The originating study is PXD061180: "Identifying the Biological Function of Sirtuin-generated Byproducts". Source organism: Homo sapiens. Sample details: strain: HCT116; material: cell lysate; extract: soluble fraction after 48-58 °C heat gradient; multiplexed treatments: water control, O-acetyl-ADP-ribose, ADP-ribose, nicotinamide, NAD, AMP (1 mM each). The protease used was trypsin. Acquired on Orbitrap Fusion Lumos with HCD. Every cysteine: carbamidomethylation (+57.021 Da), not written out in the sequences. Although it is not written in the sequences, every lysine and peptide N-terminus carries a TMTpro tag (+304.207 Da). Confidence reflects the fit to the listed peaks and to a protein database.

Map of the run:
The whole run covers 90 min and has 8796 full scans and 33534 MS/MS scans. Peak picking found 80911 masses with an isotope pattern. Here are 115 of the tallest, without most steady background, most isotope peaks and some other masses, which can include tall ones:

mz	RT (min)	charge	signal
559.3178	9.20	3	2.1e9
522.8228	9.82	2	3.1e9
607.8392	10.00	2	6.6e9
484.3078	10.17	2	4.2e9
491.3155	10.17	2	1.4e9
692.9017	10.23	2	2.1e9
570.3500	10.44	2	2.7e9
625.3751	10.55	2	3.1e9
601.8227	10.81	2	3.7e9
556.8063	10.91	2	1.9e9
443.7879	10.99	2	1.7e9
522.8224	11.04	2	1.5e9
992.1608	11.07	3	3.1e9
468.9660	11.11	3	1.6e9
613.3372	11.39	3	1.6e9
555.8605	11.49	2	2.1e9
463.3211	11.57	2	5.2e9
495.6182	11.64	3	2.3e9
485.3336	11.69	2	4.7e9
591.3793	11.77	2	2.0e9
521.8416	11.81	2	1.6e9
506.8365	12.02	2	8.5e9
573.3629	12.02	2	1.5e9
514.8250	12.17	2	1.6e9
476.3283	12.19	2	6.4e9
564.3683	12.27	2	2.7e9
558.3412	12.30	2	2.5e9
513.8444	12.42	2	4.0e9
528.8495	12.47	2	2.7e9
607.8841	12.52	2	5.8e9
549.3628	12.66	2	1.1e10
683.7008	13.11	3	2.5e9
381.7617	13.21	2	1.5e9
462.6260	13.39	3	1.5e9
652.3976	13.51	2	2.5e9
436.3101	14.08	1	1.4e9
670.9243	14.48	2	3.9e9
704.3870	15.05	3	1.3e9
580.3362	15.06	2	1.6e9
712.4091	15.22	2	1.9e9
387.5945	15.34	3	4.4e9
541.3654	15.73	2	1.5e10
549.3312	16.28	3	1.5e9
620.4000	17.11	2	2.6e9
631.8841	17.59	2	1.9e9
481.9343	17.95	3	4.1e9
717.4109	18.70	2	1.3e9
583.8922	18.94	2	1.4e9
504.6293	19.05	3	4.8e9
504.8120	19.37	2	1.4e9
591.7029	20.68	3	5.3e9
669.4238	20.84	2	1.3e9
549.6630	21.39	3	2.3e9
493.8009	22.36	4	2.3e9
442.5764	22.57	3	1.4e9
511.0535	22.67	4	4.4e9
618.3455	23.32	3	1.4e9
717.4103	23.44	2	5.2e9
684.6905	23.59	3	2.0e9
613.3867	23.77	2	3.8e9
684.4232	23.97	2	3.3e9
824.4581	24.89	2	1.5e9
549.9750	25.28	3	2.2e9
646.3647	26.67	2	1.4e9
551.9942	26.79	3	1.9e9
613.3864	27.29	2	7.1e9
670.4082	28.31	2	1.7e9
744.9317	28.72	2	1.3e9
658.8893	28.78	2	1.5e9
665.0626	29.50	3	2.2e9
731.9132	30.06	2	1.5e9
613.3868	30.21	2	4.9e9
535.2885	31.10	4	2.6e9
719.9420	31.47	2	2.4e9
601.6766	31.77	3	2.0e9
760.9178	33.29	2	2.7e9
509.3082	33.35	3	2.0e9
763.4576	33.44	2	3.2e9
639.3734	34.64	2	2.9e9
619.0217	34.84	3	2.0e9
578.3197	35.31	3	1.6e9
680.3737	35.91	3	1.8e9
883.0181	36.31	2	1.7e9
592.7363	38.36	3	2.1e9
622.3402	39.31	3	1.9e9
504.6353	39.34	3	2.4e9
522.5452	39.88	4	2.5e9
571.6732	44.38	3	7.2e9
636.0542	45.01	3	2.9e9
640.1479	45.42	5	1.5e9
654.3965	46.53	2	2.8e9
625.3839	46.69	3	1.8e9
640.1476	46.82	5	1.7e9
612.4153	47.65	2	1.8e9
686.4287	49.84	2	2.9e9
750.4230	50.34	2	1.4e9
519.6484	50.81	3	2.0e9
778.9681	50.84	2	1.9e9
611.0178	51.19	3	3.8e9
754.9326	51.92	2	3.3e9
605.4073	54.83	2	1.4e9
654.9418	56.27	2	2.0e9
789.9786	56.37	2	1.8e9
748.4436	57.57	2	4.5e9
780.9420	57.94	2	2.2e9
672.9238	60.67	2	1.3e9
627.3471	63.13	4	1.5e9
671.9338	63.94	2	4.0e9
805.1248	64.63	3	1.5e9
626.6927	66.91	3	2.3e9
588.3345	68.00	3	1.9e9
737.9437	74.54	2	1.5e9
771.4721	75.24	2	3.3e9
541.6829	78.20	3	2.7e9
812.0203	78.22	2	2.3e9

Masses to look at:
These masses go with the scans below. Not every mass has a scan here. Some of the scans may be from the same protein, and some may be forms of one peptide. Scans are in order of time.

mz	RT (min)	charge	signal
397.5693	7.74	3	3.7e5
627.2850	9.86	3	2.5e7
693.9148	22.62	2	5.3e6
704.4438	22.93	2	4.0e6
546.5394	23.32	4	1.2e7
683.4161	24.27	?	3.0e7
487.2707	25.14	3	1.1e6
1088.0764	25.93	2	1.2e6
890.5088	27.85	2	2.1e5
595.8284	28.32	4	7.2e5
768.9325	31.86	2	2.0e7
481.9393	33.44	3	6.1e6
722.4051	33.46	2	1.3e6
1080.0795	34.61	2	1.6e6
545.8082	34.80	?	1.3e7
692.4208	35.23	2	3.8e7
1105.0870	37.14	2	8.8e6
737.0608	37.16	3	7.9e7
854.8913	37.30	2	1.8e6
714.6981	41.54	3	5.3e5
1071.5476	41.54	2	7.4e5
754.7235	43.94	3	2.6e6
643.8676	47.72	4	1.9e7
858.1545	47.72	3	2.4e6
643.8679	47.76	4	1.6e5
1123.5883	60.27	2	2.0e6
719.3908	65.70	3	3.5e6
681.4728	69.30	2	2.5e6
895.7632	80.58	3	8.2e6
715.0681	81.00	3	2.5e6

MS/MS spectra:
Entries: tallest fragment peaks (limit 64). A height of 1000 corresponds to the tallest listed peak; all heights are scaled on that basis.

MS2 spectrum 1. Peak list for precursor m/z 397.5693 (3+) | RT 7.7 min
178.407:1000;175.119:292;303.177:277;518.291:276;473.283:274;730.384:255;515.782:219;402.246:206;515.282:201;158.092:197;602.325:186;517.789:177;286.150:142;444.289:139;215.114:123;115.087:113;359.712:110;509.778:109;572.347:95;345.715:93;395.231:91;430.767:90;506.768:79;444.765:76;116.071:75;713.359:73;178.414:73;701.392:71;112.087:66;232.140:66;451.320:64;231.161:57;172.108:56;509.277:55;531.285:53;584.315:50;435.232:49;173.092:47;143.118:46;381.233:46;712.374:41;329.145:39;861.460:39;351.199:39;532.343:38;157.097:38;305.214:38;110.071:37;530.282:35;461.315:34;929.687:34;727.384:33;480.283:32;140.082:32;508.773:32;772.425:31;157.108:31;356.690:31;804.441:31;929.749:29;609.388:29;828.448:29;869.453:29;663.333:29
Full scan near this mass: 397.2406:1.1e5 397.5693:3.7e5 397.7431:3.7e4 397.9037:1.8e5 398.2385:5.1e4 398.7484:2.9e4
Match: RQEAVAGR
Probability: 99%
Peak labels: 175.119 (y1), 303.177 (y3), 473.283 (y5), 730.384 (y7), 402.246 (y4), 158.092 (y1-NH3), 602.325 (y6), 286.150 (y3-NH3), 215.114 (y2-NH3), 359.712 (b3++), 572.347 (b2-NH3), 395.231 (b4++), 444.765 (b5++), 713.359 (y7-NH3), 701.392 (b3-NH3), 112.087 (imm(R-NH3)), 232.140 (y2), 231.161 (b1++), 584.315 (y6-H2O), 712.374 (y7-H2O), 329.145 (internal QEA), 351.199 (b3-NH3++), 305.214 (whole tag), 461.315 (b1), 480.283 (b6++), 772.425 (b4-NH3), 157.108 (y1-H2O), 356.690 (y7-H2O++)

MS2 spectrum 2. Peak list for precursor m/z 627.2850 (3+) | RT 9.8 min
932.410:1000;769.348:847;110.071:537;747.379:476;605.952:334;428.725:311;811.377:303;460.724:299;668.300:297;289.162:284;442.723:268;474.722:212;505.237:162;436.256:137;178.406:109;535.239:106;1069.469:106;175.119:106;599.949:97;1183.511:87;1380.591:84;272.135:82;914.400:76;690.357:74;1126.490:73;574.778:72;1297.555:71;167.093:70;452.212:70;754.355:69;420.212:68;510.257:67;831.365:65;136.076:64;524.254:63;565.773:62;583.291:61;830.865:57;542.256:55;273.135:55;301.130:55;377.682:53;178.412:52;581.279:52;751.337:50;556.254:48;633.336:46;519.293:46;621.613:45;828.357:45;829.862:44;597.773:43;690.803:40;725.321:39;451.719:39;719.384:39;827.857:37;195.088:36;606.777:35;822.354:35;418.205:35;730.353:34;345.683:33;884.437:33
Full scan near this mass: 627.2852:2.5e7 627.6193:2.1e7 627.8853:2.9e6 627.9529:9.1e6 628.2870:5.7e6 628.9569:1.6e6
Match: MM[Oxidation]NGGHYTYSENR
Probability: 98%
Peak labels: 932.410 (y7), 769.348 (y6), 110.071 (imm(H)), 747.379 (b5-CH4SO), 605.952 (prec-CH4SO+++), 811.377 (b5), 668.300 (y5), 289.162 (y2), 474.722 (b6++), 505.237 (y4), 436.256 (b1), 535.239 (y8++), 1069.469 (y8), 175.119 (y1), 1183.511 (y10), 1380.591 (y12-CH4SO), 272.135 (y2-NH3), 914.400 (y7-H2O), 690.357 (b4-CH4SO), 1126.490 (y9), 1297.555 (y11), 167.093 (internal GH-CO), 754.355 (b4), 136.076 (imm(Y)), 583.291 (b2), 273.135 (internal HY-CO), 301.130 (internal HY), 751.337 (y6-H2O), 556.254 (b7++), 633.336 (b3-CH4SO), 519.293 (b2-CH4SO), 621.613 (prec-NH3+++), 597.773 (b8-H2O++), 195.088 (internal GH), 606.777 (b8++), 418.205 (y3), 884.437 (b6-CH4SO)

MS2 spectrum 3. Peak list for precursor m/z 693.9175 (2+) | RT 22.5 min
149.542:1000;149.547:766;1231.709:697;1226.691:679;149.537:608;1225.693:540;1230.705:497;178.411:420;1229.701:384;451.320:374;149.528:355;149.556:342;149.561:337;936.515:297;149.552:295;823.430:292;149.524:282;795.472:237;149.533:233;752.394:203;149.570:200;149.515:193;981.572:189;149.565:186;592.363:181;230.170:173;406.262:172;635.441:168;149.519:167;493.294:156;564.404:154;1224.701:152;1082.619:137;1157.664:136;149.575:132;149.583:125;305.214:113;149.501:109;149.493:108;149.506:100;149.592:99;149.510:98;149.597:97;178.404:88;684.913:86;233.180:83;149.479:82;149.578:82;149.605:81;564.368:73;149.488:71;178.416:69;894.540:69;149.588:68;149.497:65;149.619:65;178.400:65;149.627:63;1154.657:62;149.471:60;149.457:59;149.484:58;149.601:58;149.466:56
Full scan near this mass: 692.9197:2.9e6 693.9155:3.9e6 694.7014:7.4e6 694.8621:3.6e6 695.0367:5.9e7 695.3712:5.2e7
Match: TSVCALK
Probability: 99%
Peak labels: 451.320 (y1), 936.515 (b6), 823.430 (b5), 795.472 (y4), 752.394 (b4), 981.572 (y6), 592.363 (b3), 406.262 (b1), 635.441 (y3), 493.294 (b2), 564.404 (y2), 305.214 (whole tag), 684.913 (prec-H2O++), 564.368 (a3), 894.540 (y5)

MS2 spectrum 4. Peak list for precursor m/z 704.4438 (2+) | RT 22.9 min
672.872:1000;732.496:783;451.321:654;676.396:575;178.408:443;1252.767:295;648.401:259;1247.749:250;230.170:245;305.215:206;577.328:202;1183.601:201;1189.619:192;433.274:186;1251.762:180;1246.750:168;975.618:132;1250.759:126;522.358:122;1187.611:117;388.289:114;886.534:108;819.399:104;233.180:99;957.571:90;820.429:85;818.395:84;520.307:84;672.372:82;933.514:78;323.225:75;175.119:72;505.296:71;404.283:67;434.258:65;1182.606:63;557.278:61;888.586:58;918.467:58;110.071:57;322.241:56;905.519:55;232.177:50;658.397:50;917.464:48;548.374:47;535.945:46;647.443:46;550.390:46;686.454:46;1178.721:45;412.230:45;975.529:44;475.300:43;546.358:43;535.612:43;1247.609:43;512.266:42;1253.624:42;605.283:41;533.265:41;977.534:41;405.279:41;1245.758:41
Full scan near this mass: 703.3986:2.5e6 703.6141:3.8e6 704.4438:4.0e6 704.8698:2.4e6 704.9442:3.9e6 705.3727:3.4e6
Match: QSGVPLAK
Probability: 99%
Peak labels: 732.496 (y4), 451.321 (y1), 676.396 (b4), 648.401 (a4), 305.215 (whole tag), 577.328 (b3), 433.274 (b1), 975.618 (y7), 522.358 (y2), 886.534 (b6), 957.571 (b7), 520.307 (b2), 888.586 (y6), 405.279 (a1)

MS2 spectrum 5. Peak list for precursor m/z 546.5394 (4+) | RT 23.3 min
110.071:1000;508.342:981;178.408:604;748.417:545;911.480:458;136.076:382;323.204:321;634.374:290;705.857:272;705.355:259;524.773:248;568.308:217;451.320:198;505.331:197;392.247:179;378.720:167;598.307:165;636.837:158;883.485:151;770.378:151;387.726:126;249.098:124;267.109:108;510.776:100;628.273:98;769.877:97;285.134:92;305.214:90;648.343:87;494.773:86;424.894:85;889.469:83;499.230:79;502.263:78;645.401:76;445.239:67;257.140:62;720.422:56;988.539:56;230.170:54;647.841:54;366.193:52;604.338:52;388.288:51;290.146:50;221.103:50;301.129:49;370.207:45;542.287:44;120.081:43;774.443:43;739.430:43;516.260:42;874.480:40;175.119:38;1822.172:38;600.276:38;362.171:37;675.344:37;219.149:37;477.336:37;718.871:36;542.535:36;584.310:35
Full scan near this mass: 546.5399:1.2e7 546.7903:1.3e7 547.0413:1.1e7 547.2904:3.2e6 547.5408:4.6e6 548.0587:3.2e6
Match: SLENYHFVDEHGK
Probability: 99%
Peak labels: 110.071 (imm(H)), 508.342 (y2), 748.417 (b4), 911.480 (b5), 136.076 (imm(Y)), 323.204 (y3++), 634.374 (b3), 705.857 (b9++ iso1), 705.355 (b9++), 524.773 (b6++), 568.308 (y7++), 451.320 (y1), 505.331 (b2), 392.247 (b1), 378.720 (y4-H2O++), 598.307 (b7++), 636.837 (y8++), 883.485 (a5), 770.378 (b10++ iso1), 387.726 (y4++), 249.098 (internal EH-H2O), 267.109 (internal EH), 769.877 (b10++), 285.134 (internal HF), 305.214 (whole tag), 494.773 (y6++), 424.894 (y8+++), 889.469 (y5), 499.230 (internal HFVD), 645.401 (y3), 445.239 (y5++), 257.140 (internal HF-CO), 720.422 (a4), 988.539 (y6), 647.841 (b8++), 301.129 (internal YH), 542.287 (prec-NH3++++), 120.081 (imm(F)), 774.443 (y4), 516.260 (b6-NH3++), 362.171 (internal FVD), 477.336 (a2), 542.535 (prec-NH3++++ iso1)

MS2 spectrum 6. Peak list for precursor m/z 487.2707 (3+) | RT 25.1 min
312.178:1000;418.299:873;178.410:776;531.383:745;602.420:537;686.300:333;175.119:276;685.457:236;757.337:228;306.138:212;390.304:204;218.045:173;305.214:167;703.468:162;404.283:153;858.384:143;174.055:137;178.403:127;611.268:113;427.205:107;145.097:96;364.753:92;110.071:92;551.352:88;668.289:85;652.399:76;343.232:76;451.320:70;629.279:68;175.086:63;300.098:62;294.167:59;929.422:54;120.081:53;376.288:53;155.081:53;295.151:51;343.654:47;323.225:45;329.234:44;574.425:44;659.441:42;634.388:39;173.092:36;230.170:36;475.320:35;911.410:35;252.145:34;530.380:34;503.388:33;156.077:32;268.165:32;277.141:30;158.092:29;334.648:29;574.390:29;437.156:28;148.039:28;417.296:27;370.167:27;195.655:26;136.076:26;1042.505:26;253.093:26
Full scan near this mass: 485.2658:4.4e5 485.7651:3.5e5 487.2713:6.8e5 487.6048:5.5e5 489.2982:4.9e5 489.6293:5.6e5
Match: ILATAGW[Oxidation]DHR
Probability: 90%
Peak labels: 312.178 (y2), 418.299 (b1), 531.383 (b2), 602.420 (b3), 686.300 (y5), 175.119 (y1), 685.457 (b4-H2O), 757.337 (y6), 306.138 (y4-H2O++), 390.304 (a1), 305.214 (whole tag), 703.468 (b4), 858.384 (y7), 611.268 (y4-H2O), 427.205 (y3), 145.097 (internal AT-CO), 110.071 (imm(H)), 668.289 (y5-H2O), 629.279 (y4), 294.167 (y2-H2O), 929.422 (y8), 155.081 (internal AT-H2O), 295.151 (y2-NH3), 343.654 (y5++), 574.425 (a3), 173.092 (internal AT), 911.410 (y8-H2O), 503.388 (a2), 158.092 (y1-NH3), 334.648 (y5-H2O++), 370.167 (y6-H2O++), 1042.505 (y9), 253.093 (internal DH)

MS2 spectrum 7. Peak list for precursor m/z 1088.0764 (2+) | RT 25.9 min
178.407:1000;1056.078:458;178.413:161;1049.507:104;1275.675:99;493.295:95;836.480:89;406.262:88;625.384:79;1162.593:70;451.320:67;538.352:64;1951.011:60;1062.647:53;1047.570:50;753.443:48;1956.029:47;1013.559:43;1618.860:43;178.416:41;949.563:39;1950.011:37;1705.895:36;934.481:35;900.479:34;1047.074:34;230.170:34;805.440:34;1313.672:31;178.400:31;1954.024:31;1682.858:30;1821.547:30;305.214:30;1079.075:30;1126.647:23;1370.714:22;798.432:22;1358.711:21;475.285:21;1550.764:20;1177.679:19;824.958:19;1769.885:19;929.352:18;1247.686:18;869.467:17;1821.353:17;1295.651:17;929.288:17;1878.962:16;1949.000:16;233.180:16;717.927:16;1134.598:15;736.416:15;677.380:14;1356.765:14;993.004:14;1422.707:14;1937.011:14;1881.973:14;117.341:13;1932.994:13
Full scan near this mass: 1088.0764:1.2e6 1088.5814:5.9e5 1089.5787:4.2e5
Match: TSPSQEDLLM[Oxidation]QSSK
Probability: 99%
Peak labels: 1056.078 (prec-CH4SO++), 1049.507 (b7), 1275.675 (b9), 493.295 (b2), 836.480 (y5-CH4SO), 406.262 (b1), 625.384 (y3), 1162.593 (b8), 451.320 (y1), 538.352 (y2), 1062.647 (y7-CH4SO), 753.443 (y4), 1013.559 (y6), 1618.860 (y12-CH4SO), 949.563 (y6-CH4SO), 1705.895 (y13-CH4SO), 934.481 (b6), 900.479 (y5), 805.440 (b5), 1682.858 (y12), 305.214 (whole tag), 1079.075 (prec-H2O++), 1126.647 (y7), 1370.714 (y9), 1358.711 (b10-CH4SO), 475.285 (b2-H2O), 1550.764 (b11), 1177.679 (y8-CH4SO), 1769.885 (y13), 1247.686 (a9), 1134.598 (a8), 736.416 (y4-NH3), 677.380 (b4), 1422.707 (b10)

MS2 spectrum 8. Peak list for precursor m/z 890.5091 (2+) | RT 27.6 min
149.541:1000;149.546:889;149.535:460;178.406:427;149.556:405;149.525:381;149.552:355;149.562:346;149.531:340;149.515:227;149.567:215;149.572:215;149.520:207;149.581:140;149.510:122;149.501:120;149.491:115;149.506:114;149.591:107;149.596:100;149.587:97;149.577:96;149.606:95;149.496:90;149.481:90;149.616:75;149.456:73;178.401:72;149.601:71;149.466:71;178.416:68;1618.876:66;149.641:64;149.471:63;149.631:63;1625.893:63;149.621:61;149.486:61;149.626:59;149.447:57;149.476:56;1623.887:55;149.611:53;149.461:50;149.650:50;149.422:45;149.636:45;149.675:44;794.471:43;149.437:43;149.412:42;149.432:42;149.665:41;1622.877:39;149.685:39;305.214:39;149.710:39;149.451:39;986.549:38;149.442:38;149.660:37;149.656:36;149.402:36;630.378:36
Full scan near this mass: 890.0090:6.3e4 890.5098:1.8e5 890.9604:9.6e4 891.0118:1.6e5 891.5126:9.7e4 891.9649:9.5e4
Match: unknown

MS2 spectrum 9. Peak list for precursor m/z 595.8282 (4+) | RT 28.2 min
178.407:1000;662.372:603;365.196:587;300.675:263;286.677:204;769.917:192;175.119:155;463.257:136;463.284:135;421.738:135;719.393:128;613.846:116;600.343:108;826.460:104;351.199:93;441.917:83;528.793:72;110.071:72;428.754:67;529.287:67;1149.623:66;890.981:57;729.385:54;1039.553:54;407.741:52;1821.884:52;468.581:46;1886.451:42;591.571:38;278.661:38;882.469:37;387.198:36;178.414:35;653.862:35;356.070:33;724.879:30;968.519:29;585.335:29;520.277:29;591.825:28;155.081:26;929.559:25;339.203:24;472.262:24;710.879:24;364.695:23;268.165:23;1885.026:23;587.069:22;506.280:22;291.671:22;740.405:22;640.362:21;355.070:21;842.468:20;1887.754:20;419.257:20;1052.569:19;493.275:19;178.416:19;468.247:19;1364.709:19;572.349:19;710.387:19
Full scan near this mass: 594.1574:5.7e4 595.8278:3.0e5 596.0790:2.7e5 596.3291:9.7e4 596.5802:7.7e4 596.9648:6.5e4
Match: GTHELTNPGIAEVTIRPDR
Probability: 99%
Peak labels: 662.372 (y12++), 365.196 (b4++), 300.675 (b3++), 769.917 (y14++), 175.119 (y1), 463.257 (b6-H2O++), 463.284 (b2), 421.738 (b5++), 719.393 (y13++), 613.846 (y11++), 600.343 (b3), 826.460 (y15++), 441.917 (y12+++), 528.793 (y9++), 110.071 (imm(H)), 428.754 (y7++), 529.287 (b7++), 890.981 (y16++), 729.385 (b4), 1039.553 (b7-H2O), 591.571 (prec-NH3++++), 882.469 (y16-NH3++), 387.198 (y3), 653.862 (b10-H2O++), 968.519 (y8-NH3), 585.335 (y10++), 520.277 (b7-H2O++), 591.825 (prec-NH3++++ iso1), 155.081 (internal PG), 339.203 (internal PGIA), 472.262 (b6++), 710.879 (y13-NH3++), 268.165 (internal PGI), 291.671 (b3-H2O++), 740.405 (y6-NH3), 842.468 (b5), 493.275 (y8++), 468.247 (internal PGIAE), 572.349 (a3), 710.387 (y13-H2O++)

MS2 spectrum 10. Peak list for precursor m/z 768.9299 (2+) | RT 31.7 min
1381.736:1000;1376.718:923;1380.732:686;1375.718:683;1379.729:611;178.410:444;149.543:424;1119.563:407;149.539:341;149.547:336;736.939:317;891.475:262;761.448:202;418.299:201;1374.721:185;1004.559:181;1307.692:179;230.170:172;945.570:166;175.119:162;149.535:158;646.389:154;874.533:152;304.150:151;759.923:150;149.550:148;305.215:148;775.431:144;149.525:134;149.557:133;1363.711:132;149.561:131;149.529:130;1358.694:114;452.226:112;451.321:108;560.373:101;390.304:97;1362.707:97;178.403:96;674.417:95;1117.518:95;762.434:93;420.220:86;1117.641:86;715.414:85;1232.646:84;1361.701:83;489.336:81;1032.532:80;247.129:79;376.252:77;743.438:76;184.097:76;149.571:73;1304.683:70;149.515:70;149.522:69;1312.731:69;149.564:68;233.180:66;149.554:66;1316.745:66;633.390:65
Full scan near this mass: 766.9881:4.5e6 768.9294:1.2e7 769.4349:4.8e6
Match: LSQEEILGSTR
Probability: 99%
Peak labels: 1119.563 (y10), 891.475 (b5), 418.299 (b1), 1004.559 (b6), 175.119 (y1), 646.389 (y6), 759.923 (prec-H2O++), 305.215 (whole tag), 775.431 (y7), 390.304 (a1), 762.434 (b4), 420.220 (y4), 1117.641 (b7), 1032.532 (y9), 633.390 (b3)

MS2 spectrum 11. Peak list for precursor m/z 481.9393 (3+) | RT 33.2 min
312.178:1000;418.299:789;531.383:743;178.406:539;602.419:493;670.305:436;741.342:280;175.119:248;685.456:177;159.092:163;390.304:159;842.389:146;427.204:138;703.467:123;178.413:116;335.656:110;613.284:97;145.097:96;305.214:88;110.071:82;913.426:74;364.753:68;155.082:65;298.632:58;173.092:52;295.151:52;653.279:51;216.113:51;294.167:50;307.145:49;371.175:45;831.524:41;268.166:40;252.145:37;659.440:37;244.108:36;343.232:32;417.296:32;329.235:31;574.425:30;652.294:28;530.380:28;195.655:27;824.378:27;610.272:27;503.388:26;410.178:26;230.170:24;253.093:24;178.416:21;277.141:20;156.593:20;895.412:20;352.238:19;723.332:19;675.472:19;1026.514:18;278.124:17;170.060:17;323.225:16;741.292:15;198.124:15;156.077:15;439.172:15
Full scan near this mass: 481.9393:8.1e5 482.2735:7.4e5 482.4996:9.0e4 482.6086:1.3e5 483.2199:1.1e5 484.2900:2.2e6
Relative to scan 6, the neutral mass is about 15.99 Da lighter. Recurring here: scan 6's b1, b2, b3, b4, y1, y2 and y3. Moved by the same mass, divided by the ion's charge: scan 6's y4 to 613.284, y5 to 670.305, y5++ to 335.656, y6 to 741.342, y7 to 842.389.
Match: ILATAGWDHR
Probability: 99%
Peak labels: 312.178 (y2), 418.299 (b1), 531.383 (b2), 602.419 (b3), 670.305 (y5), 741.342 (y6), 175.119 (y1), 685.456 (b4-H2O), 159.092 (imm(W)), 390.304 (a1), 842.389 (y7), 427.204 (y3), 703.467 (b4), 335.656 (y5++), 613.284 (y4), 145.097 (internal AT-CO), 305.214 (whole tag), 110.071 (imm(H)), 913.426 (y8), 155.082 (internal AT-H2O), 298.632 (y4-NH3++), 173.092 (internal AT), 295.151 (y2-NH3), 653.279 (y5-NH3), 216.113 (internal GW-CO), 294.167 (y2-H2O), 307.145 (y4++), 371.175 (y6++), 831.524 (b6), 244.108 (internal GW), 574.425 (a3), 652.294 (y5-H2O), 824.378 (y7-H2O), 503.388 (a2), 410.178 (y3-NH3), 253.093 (internal DH), 156.593 (y2++), 895.412 (y8-H2O), 723.332 (y6-H2O), 675.472 (a4), 1026.514 (y9), 439.172 (internal WDH)

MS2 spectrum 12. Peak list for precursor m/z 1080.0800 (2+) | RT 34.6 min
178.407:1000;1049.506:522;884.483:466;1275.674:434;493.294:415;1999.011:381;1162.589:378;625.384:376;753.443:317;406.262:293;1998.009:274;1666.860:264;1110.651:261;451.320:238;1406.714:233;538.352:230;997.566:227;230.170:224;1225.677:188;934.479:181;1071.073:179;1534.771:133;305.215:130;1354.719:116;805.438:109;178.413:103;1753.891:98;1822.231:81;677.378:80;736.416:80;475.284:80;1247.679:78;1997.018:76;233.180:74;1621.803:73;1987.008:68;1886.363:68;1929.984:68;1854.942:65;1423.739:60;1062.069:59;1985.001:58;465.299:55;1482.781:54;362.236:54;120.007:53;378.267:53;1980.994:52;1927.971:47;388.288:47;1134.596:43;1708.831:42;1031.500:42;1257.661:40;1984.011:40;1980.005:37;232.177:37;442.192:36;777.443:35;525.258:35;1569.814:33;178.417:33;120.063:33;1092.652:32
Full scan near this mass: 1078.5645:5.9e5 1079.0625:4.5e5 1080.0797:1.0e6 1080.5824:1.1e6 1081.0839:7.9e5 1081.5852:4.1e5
Compared with scan 7, this peptide measures about 15.99 Da lighter. Shared peaks include scan 7's b6, b7, b8, b9, y1, y2, y3 and y4. Shifted by that mass: scan 7's b10 to 1406.714, b11 to 1534.771, y5 to 884.483, y6 to 997.566, y7 to 1110.651.
Match: TSPSQEDLLMQSSK
Probability: 99%
Peak labels: 1049.506 (b7), 884.483 (y5), 1275.674 (b9), 493.294 (b2), 1162.589 (b8), 625.384 (y3), 753.443 (y4), 406.262 (b1), 1666.860 (y12), 1110.651 (y7), 451.320 (y1), 1406.714 (b10), 538.352 (y2), 997.566 (y6), 1225.677 (y8), 934.479 (b6), 1071.073 (prec-H2O++), 1534.771 (b11), 305.215 (whole tag), 1354.719 (y9), 805.438 (b5), 1753.891 (y13), 677.378 (b4), 736.416 (y4-NH3), 475.284 (b2-H2O), 1247.679 (a9), 1621.803 (b12), 465.299 (a2), 1482.781 (y10), 378.267 (a1), 1134.596 (a8), 1708.831 (b13), 1031.500 (b7-H2O), 1257.661 (b9-H2O), 442.192 (internal PSQE), 777.443 (a5), 1569.814 (y11)

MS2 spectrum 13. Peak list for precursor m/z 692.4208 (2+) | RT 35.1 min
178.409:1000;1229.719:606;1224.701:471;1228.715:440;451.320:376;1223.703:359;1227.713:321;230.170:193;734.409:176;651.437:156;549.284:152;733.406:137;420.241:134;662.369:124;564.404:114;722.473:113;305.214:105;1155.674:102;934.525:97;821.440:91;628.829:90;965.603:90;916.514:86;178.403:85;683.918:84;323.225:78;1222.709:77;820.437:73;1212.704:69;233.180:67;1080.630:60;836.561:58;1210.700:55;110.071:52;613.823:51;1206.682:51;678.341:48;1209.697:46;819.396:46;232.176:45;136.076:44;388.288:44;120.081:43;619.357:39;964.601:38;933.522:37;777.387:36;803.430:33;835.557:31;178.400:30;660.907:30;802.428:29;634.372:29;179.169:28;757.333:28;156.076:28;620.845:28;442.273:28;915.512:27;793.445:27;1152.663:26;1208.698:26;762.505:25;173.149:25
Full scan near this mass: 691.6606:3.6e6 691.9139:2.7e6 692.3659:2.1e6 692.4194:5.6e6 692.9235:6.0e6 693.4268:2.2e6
Match: DELASLK
Probability: 99%
Peak labels: 451.320 (y1), 651.437 (y3), 549.284 (b2), 733.406 (b4), 420.241 (b1), 662.369 (b3), 564.404 (y2), 722.473 (y4), 305.214 (whole tag), 820.437 (b5), 964.601 (y6), 933.522 (b6), 835.557 (y5), 802.428 (b5-H2O), 634.372 (a3), 915.512 (b6-H2O)

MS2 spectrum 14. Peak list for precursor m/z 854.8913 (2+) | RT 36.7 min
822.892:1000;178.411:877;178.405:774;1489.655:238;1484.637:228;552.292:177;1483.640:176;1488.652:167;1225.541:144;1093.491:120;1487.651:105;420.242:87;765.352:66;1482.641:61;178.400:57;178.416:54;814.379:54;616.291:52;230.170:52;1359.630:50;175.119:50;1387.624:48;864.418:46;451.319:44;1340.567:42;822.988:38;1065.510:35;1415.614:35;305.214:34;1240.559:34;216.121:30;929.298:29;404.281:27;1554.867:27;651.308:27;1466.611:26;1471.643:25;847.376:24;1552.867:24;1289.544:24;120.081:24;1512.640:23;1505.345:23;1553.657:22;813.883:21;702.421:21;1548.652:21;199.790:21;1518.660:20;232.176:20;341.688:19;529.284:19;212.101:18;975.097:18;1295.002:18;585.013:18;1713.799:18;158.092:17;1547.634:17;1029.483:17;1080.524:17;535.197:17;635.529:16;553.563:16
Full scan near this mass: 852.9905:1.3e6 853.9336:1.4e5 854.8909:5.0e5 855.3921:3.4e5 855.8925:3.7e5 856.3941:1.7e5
Match: DCANVNDFFM[Oxidation]R
Probability: 90%
Peak labels: 822.892 (prec-CH4SO++), 552.292 (y4-CH4SO), 1225.541 (y10-CH4SO), 1093.491 (b7), 420.242 (b1), 765.352 (b4), 616.291 (y4), 1359.630 (a9), 175.119 (y1), 1387.624 (b9), 864.418 (b5), 1065.510 (y9-CH4SO), 305.214 (whole tag), 1240.559 (b8), 651.308 (b3), 1289.544 (y10), 120.081 (imm(F)), 158.092 (y1-NH3)

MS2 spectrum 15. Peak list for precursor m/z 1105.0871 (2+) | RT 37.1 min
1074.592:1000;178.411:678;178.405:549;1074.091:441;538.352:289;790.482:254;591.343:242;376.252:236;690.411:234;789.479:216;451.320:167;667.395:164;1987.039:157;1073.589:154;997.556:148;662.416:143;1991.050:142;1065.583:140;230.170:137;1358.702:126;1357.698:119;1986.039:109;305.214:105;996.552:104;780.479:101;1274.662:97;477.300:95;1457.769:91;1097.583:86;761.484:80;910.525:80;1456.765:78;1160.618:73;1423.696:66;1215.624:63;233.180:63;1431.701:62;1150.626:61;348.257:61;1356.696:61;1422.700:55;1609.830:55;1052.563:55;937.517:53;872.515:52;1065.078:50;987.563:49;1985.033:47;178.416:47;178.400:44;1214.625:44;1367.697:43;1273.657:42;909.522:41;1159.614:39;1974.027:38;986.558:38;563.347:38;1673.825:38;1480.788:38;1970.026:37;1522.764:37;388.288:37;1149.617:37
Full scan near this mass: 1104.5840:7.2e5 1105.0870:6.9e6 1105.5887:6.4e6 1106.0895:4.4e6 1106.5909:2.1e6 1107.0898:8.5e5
Match: ATNVVM[Oxidation]NYSEIESK
Probability: 99%
Peak labels: 538.352 (y2), 591.343 (b3), 376.252 (b1), 690.411 (b4), 789.479 (b5), 451.320 (y1), 667.395 (y3), 662.416 (a4), 305.214 (whole tag), 996.552 (y6), 780.479 (y4), 477.300 (b2), 761.484 (a5), 348.257 (a1), 1356.696 (y9-CH4SO), 872.515 (b6-CH4SO), 1273.657 (y8), 909.522 (y5), 1159.614 (y7), 986.558 (b7-CH4SO), 563.347 (a3), 1149.617 (b8-CH4SO)

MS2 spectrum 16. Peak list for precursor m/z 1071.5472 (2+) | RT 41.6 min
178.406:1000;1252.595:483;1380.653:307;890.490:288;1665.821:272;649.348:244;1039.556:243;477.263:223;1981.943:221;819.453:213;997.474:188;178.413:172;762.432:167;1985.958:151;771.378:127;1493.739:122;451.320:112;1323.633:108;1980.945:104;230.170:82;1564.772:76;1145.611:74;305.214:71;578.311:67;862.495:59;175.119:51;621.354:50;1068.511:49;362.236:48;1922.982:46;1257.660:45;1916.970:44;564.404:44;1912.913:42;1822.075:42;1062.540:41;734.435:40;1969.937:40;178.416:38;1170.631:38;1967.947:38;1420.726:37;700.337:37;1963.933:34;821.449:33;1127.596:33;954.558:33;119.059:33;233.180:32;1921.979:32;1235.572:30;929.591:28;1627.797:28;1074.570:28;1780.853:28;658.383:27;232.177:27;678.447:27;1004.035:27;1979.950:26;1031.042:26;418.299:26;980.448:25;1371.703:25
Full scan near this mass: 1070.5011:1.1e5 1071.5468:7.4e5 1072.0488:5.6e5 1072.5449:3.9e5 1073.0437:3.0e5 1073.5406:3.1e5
Match: GDTALGAPSAPEAFYAGSR
Probability: 99%
Peak labels: 1252.595 (y12), 1380.653 (y14), 890.490 (b7), 1665.821 (y17), 649.348 (b4), 477.263 (b2), 819.453 (b6), 997.474 (y9), 762.432 (b5), 771.378 (y7), 1493.739 (y15), 1323.633 (y13), 1564.772 (y16), 1145.611 (b10), 305.214 (whole tag), 578.311 (b3), 862.495 (a7), 175.119 (y1), 621.354 (a4), 1068.511 (y10), 362.236 (b1), 1062.540 (prec-H2O++), 734.435 (a5), 700.337 (y6), 1127.596 (b10-H2O), 1235.572 (y12-NH3), 1074.570 (b9), 1780.853 (y18), 980.448 (y9-NH3), 1371.703 (b12)

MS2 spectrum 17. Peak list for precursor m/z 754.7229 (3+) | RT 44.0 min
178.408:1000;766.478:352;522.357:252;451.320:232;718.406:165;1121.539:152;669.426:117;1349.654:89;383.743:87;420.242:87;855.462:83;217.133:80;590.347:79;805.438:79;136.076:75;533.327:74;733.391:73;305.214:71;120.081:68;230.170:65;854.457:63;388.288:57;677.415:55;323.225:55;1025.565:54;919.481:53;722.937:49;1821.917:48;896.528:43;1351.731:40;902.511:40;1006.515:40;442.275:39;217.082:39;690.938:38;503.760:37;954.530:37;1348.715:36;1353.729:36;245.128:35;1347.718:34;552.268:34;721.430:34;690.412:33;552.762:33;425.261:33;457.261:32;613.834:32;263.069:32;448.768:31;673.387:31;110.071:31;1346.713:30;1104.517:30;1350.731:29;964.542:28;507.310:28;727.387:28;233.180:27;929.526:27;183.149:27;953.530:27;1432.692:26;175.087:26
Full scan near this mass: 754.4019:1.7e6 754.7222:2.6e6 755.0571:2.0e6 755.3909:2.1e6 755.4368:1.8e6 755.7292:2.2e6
Match: DLGQSNSDLDM[Oxidation]PFAK
Probability: 99%
Peak labels: 766.478 (y4), 522.357 (y2), 451.320 (y1), 718.406 (b4), 1121.539 (b8), 669.426 (y3), 1349.654 (b10), 383.743 (y4++), 420.242 (b1), 217.133 (internal PF-CO), 590.347 (b3), 805.438 (b5), 533.327 (b2), 733.391 (prec-CH4SO+++), 305.214 (whole tag), 120.081 (imm(F)), 919.481 (b6), 1006.515 (b7), 245.128 (internal PF), 690.412 (a4), 425.261 (y5-CH4SO++), 457.261 (y5++), 263.069 (internal DM[Oxidation]), 1104.517 (b8-NH3), 964.542 (y6-CH4SO), 1432.692 (b11-CH4SO)

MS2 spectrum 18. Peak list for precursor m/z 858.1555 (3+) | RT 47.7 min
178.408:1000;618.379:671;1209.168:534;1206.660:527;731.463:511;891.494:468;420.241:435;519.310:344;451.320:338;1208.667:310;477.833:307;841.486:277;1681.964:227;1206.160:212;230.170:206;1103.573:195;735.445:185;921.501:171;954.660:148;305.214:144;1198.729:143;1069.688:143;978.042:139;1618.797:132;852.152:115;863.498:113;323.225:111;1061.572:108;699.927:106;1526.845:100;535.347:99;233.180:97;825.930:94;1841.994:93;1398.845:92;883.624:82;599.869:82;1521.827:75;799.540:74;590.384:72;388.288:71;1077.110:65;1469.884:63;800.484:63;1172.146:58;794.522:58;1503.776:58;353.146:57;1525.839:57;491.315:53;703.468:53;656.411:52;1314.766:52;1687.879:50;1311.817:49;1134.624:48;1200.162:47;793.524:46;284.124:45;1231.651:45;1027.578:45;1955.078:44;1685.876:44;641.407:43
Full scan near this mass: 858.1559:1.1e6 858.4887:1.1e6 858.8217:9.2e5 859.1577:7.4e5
Match: DVVICPDASLEDAKK
Probability: 99%
Peak labels: 618.379 (b3), 731.463 (b4), 891.494 (b5), 420.241 (b1), 519.310 (b2), 451.320 (y1), 477.833 (y3++), 841.486 (y10++), 1681.964 (y10), 1103.573 (b7), 735.445 (y8++), 921.501 (y11++), 954.660 (y3), 305.214 (whole tag), 1198.729 (y5), 1069.688 (y4), 978.042 (y12++), 1618.797 (b12), 852.152 (prec-H2O+++), 863.498 (a5), 1061.572 (b14++), 699.927 (y7++), 535.347 (y4++), 1841.994 (y11), 1398.845 (y7), 883.624 (y2), 599.869 (y5++), 590.384 (a3), 1077.110 (y14++), 1469.884 (y8), 1503.776 (b11), 491.315 (a2), 703.468 (a4), 656.411 (y6++), 1311.817 (y6), 284.124 (internal PDA), 1027.578 (y13++), 1955.078 (y12)

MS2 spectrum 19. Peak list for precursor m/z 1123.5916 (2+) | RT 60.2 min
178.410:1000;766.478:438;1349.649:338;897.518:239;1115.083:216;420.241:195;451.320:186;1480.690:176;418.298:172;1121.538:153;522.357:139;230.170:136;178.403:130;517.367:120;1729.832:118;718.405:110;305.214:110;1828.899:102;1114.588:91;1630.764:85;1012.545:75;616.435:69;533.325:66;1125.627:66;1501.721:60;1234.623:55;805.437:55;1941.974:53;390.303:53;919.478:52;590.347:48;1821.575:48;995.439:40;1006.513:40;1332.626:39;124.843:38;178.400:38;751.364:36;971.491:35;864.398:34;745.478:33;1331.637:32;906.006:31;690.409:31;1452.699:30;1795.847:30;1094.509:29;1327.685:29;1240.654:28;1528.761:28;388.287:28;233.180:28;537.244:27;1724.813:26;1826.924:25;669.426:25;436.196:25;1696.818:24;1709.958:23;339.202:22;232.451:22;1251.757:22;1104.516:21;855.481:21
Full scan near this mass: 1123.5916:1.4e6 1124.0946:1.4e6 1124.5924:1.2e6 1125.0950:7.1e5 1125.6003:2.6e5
Against scan 17, the neutral mass is about 15.98 Da lighter. The peaks in common include that scan's b6, b7, b8, b10, y1, y2, y3 and y4.
Match: DLGQSNSDLDMPFAK
Probability: 90%
Peak labels: 766.478 (y4), 1349.649 (b10), 897.518 (y5), 1115.083 (prec-H2O++ iso1), 420.241 (b1), 451.320 (y1), 1480.690 (b11), 1121.538 (b8), 522.357 (y2), 718.405 (b4), 305.214 (whole tag), 1114.588 (prec-H2O++), 1012.545 (y6), 533.325 (b2), 1125.627 (y7), 1234.623 (b9), 805.437 (b5), 919.478 (b6), 590.347 (b3), 1006.513 (b7), 1332.626 (b10-NH3), 1331.637 (b10-H2O), 690.409 (a4), 1452.699 (a11), 1795.847 (b14), 1327.685 (y9), 1240.654 (y8), 1528.761 (y11), 1724.813 (b13), 1826.924 (y14), 669.426 (y3), 1696.818 (y13-NH3), 1104.516 (b8-NH3)

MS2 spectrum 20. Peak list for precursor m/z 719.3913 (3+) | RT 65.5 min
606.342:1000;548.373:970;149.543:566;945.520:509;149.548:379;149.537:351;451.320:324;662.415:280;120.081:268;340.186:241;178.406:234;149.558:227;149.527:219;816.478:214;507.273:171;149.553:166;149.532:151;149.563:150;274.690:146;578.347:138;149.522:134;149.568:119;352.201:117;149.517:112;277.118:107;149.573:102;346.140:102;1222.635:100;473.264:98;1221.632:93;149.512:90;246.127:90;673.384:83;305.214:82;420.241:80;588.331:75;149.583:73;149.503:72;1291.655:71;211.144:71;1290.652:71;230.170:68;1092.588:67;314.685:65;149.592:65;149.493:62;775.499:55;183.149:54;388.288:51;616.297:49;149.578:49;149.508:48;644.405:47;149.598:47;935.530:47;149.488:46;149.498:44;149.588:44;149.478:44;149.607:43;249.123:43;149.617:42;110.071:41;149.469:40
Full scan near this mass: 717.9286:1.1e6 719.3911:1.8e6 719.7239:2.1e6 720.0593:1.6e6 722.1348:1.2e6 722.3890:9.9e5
Match: DSVPLEFECINPK
Probability: 99%
Peak labels: 606.342 (b3), 548.373 (y2), 945.520 (b6), 451.320 (y1), 662.415 (y3), 120.081 (imm(F)), 340.186 (internal PLE), 816.478 (b5), 507.273 (b2), 274.690 (y2++), 578.347 (a3), 277.118 (internal EF), 1222.635 (b8 iso1), 1221.632 (b8), 305.214 (whole tag), 420.241 (b1), 588.331 (b3-H2O), 211.144 (internal PL), 1092.588 (b7), 775.499 (y4), 183.149 (internal PL-CO), 616.297 (internal PLEFE), 644.405 (y3-H2O), 935.530 (y5), 249.123 (internal EF-CO)

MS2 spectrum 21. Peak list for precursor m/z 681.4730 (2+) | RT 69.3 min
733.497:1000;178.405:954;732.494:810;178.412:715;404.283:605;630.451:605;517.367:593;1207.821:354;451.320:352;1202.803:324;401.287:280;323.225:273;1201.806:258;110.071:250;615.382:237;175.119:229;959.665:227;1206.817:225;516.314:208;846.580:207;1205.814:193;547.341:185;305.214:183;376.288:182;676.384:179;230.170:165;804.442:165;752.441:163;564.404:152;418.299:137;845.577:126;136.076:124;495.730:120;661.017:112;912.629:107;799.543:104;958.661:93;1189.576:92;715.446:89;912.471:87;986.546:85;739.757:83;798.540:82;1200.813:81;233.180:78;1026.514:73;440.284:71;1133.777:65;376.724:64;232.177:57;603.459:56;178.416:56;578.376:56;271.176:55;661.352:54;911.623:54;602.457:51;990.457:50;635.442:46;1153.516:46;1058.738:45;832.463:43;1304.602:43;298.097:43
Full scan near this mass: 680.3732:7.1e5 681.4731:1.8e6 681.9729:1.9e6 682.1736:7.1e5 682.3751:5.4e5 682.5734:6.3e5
Match: VLLPAIK
Probability: 90%
Lower-ranked matches: VLIPALK (10%)
I/L variants: identical fragment masses.
Peak labels (best match): 732.494 (y4), 404.283 (b1), 630.451 (b3), 517.367 (b2), 451.320 (y1), 305.214 (whole tag), 376.288 (a1), 564.404 (y2), 845.577 (y5), 958.661 (y6), 798.540 (b5), 911.623 (b6), 602.457 (a3), 635.442 (y3)

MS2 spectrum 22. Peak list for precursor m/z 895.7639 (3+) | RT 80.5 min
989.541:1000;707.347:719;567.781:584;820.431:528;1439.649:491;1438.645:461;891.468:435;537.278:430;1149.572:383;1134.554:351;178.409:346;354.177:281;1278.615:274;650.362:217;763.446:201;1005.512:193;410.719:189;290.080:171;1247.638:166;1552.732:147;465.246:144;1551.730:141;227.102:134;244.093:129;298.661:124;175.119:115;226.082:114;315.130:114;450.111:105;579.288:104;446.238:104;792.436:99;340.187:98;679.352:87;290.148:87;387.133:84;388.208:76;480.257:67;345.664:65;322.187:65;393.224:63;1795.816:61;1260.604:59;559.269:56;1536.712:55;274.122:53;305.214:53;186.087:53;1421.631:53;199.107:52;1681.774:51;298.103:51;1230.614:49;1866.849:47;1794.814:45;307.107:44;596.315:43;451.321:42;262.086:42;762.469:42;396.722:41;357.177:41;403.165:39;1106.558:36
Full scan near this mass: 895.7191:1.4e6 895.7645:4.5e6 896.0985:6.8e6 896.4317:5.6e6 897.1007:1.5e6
Match: CNQIANELCECPELLGSAFR
Probability: 99%
Peak labels: 989.541 (y9), 707.347 (b3), 820.431 (b4), 1439.649 (y12 iso1), 1438.645 (y12), 891.468 (b5), 537.278 (y5), 1149.572 (y10), 1134.554 (b7), 1278.615 (y11), 650.362 (y6), 763.446 (y7), 1005.512 (b6), 290.080 (internal CE), 1247.638 (b8), 1552.732 (y13 iso1), 465.246 (b1), 1551.730 (y13), 227.102 (internal PE), 244.093 (internal NE), 175.119 (y1), 226.082 (internal NE-H2O), 315.130 (internal ANE), 450.111 (internal CEC), 579.288 (b2), 792.436 (a4), 340.187 (internal PEL), 679.352 (a3), 387.133 (internal ECP), 480.257 (y4), 322.187 (y2), 393.224 (y3), 1795.816 (y15 iso1), 1260.604 (y11-H2O), 1536.712 (b10), 274.122 (internal LC), 305.214 (whole tag), 186.087 (internal AN), 1421.631 (y12-NH3), 199.107 (internal PE-CO), 1230.614 (b8-NH3), 1794.814 (y15), 262.086 (internal CE-CO), 357.177 (internal NEL), 403.165 (internal ELC), 1106.558 (a7)

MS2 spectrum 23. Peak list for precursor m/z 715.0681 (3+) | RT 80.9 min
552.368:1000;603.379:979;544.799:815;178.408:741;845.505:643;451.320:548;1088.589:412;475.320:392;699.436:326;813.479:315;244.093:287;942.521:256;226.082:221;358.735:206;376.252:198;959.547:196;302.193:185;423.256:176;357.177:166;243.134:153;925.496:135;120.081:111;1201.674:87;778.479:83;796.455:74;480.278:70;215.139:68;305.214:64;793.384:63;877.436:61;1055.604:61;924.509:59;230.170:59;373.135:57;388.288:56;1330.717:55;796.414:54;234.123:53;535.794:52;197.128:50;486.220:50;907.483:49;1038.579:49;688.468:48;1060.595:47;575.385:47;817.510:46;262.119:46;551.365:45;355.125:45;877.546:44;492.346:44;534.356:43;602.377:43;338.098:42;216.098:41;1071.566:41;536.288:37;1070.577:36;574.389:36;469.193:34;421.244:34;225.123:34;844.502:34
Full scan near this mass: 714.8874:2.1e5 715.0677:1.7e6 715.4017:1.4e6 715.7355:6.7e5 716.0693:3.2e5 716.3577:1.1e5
Match: AVQLENELENFTK
Probability: 99%
Peak labels: 552.368 (y2), 603.379 (b3), 845.505 (b5), 451.320 (y1), 1088.589 (b7), 475.320 (b2), 699.436 (y3), 813.479 (y4), 244.093 (internal EN), 942.521 (y5), 226.082 (internal EN-H2O), 376.252 (b1), 959.547 (b6), 357.177 (internal LEN), 243.134 (internal LE), 925.496 (y5-NH3), 120.081 (imm(F)), 1201.674 (b8), 796.455 (y4-NH3), 215.139 (internal LE-CO), 305.214 (whole tag), 1055.604 (y6), 924.509 (y5-H2O), 373.135 (internal ENE), 1330.717 (b9), 234.123 (internal NF-CO), 486.220 (internal LENE), 1038.579 (y6-NH3), 1060.595 (a7), 575.385 (a3), 817.510 (a5), 262.119 (internal NF), 355.125 (internal ENE-H2O), 534.356 (y2-H2O), 216.098 (internal EN-CO), 1071.566 (b7-NH3), 1070.577 (b7-H2O), 225.123 (internal LE-H2O)

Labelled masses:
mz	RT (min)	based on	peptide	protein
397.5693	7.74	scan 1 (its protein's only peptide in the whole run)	RQEAVAGR	TRAF2 (rests on one peptide)
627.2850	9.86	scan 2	MM[Oxidation]NGGHYTYSENR	PARK7
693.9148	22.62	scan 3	TSVCALK	GNB1L
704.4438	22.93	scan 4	QSGVPLAK	HEATR1
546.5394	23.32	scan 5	SLENYHFVDEHGK	CLINT1
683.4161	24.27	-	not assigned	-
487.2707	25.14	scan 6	ILATAGW[Oxidation]DHR	GNB1L
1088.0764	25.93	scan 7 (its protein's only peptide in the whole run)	TSPSQEDLLM[Oxidation]QSSK	PRR14L (rests on one peptide)
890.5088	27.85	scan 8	not assigned	-
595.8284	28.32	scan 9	GTHELTNPGIAEVTIRPDR	GNB1L
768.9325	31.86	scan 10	LSQEEILGSTR	KLC4
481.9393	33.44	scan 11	ILATAGWDHR	GNB1L
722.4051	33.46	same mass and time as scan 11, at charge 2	ILATAGWDHR	GNB1L
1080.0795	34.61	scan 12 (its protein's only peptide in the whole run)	TSPSQEDLLMQSSK	PRR14L (rests on one peptide)
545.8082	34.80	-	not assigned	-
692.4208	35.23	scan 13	DELASLK	PPFIBP1
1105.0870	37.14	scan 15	ATNVVM[Oxidation]NYSEIESK	CLINT1
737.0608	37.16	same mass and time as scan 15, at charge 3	ATNVVM[Oxidation]NYSEIESK	CLINT1
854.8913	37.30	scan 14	DCANVNDFFM[Oxidation]R	RIOK1
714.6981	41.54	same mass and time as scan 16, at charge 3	GDTALGAPSAPEAFYAGSR	MEX3D
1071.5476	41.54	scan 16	GDTALGAPSAPEAFYAGSR	MEX3D
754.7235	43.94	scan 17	DLGQSNSDLDM[Oxidation]PFAK	PPFIBP1
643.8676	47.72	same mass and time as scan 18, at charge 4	DVVICPDASLEDAKK	PARK7
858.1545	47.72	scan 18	DVVICPDASLEDAKK	PARK7
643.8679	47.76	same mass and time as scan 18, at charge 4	DVVICPDASLEDAKK	PARK7
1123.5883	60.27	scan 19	DLGQSNSDLDMPFAK	PPFIBP1
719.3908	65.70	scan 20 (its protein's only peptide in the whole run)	DSVPLEFECINPK	CPNE2 (rests on one peptide)
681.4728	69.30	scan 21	VLLPAIK	HEATR1 (or a close relative)
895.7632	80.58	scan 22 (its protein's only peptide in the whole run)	CNQIANELCECPELLGSAFR	GCLC (rests on one peptide)
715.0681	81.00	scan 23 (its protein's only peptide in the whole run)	AVQLENELENFTK	MFN1 (rests on one peptide)

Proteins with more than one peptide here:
- Scans 2 and 18: 2 peptides of Parkinson disease protein 7 (PARK7, Q99497). These scans cover residues 49-63 and 133-145 of its 189 residues.
- Scans 3, 6, 9 and 11: 3 peptides of Guanine nucleotide-binding protein subunit beta-like protein 1 (GNB1L, Q9BYB4). These scans cover residues 149-155, 247-265 and 267-276 of its 327 residues.
- Scans 4 and 21: 2 peptides of HEAT repeat-containing protein 1 (HEATR1, Q9H583). These scans cover residues 168-175 and 1821-1827 of its 2144 residues. 1 of the peptides could also come from a close relative.
- Scans 5 and 15: 2 peptides of Clathrin interactor 1 (CLINT1, Q14677). These scans cover residues 14-27 and 110-122 of its 625 residues.
- Scans 13, 17 and 19: 2 peptides of Liprin-beta-1 (PPFIBP1, Q86W92). These scans cover residues 264-270 and 632-646 of its 1011 residues.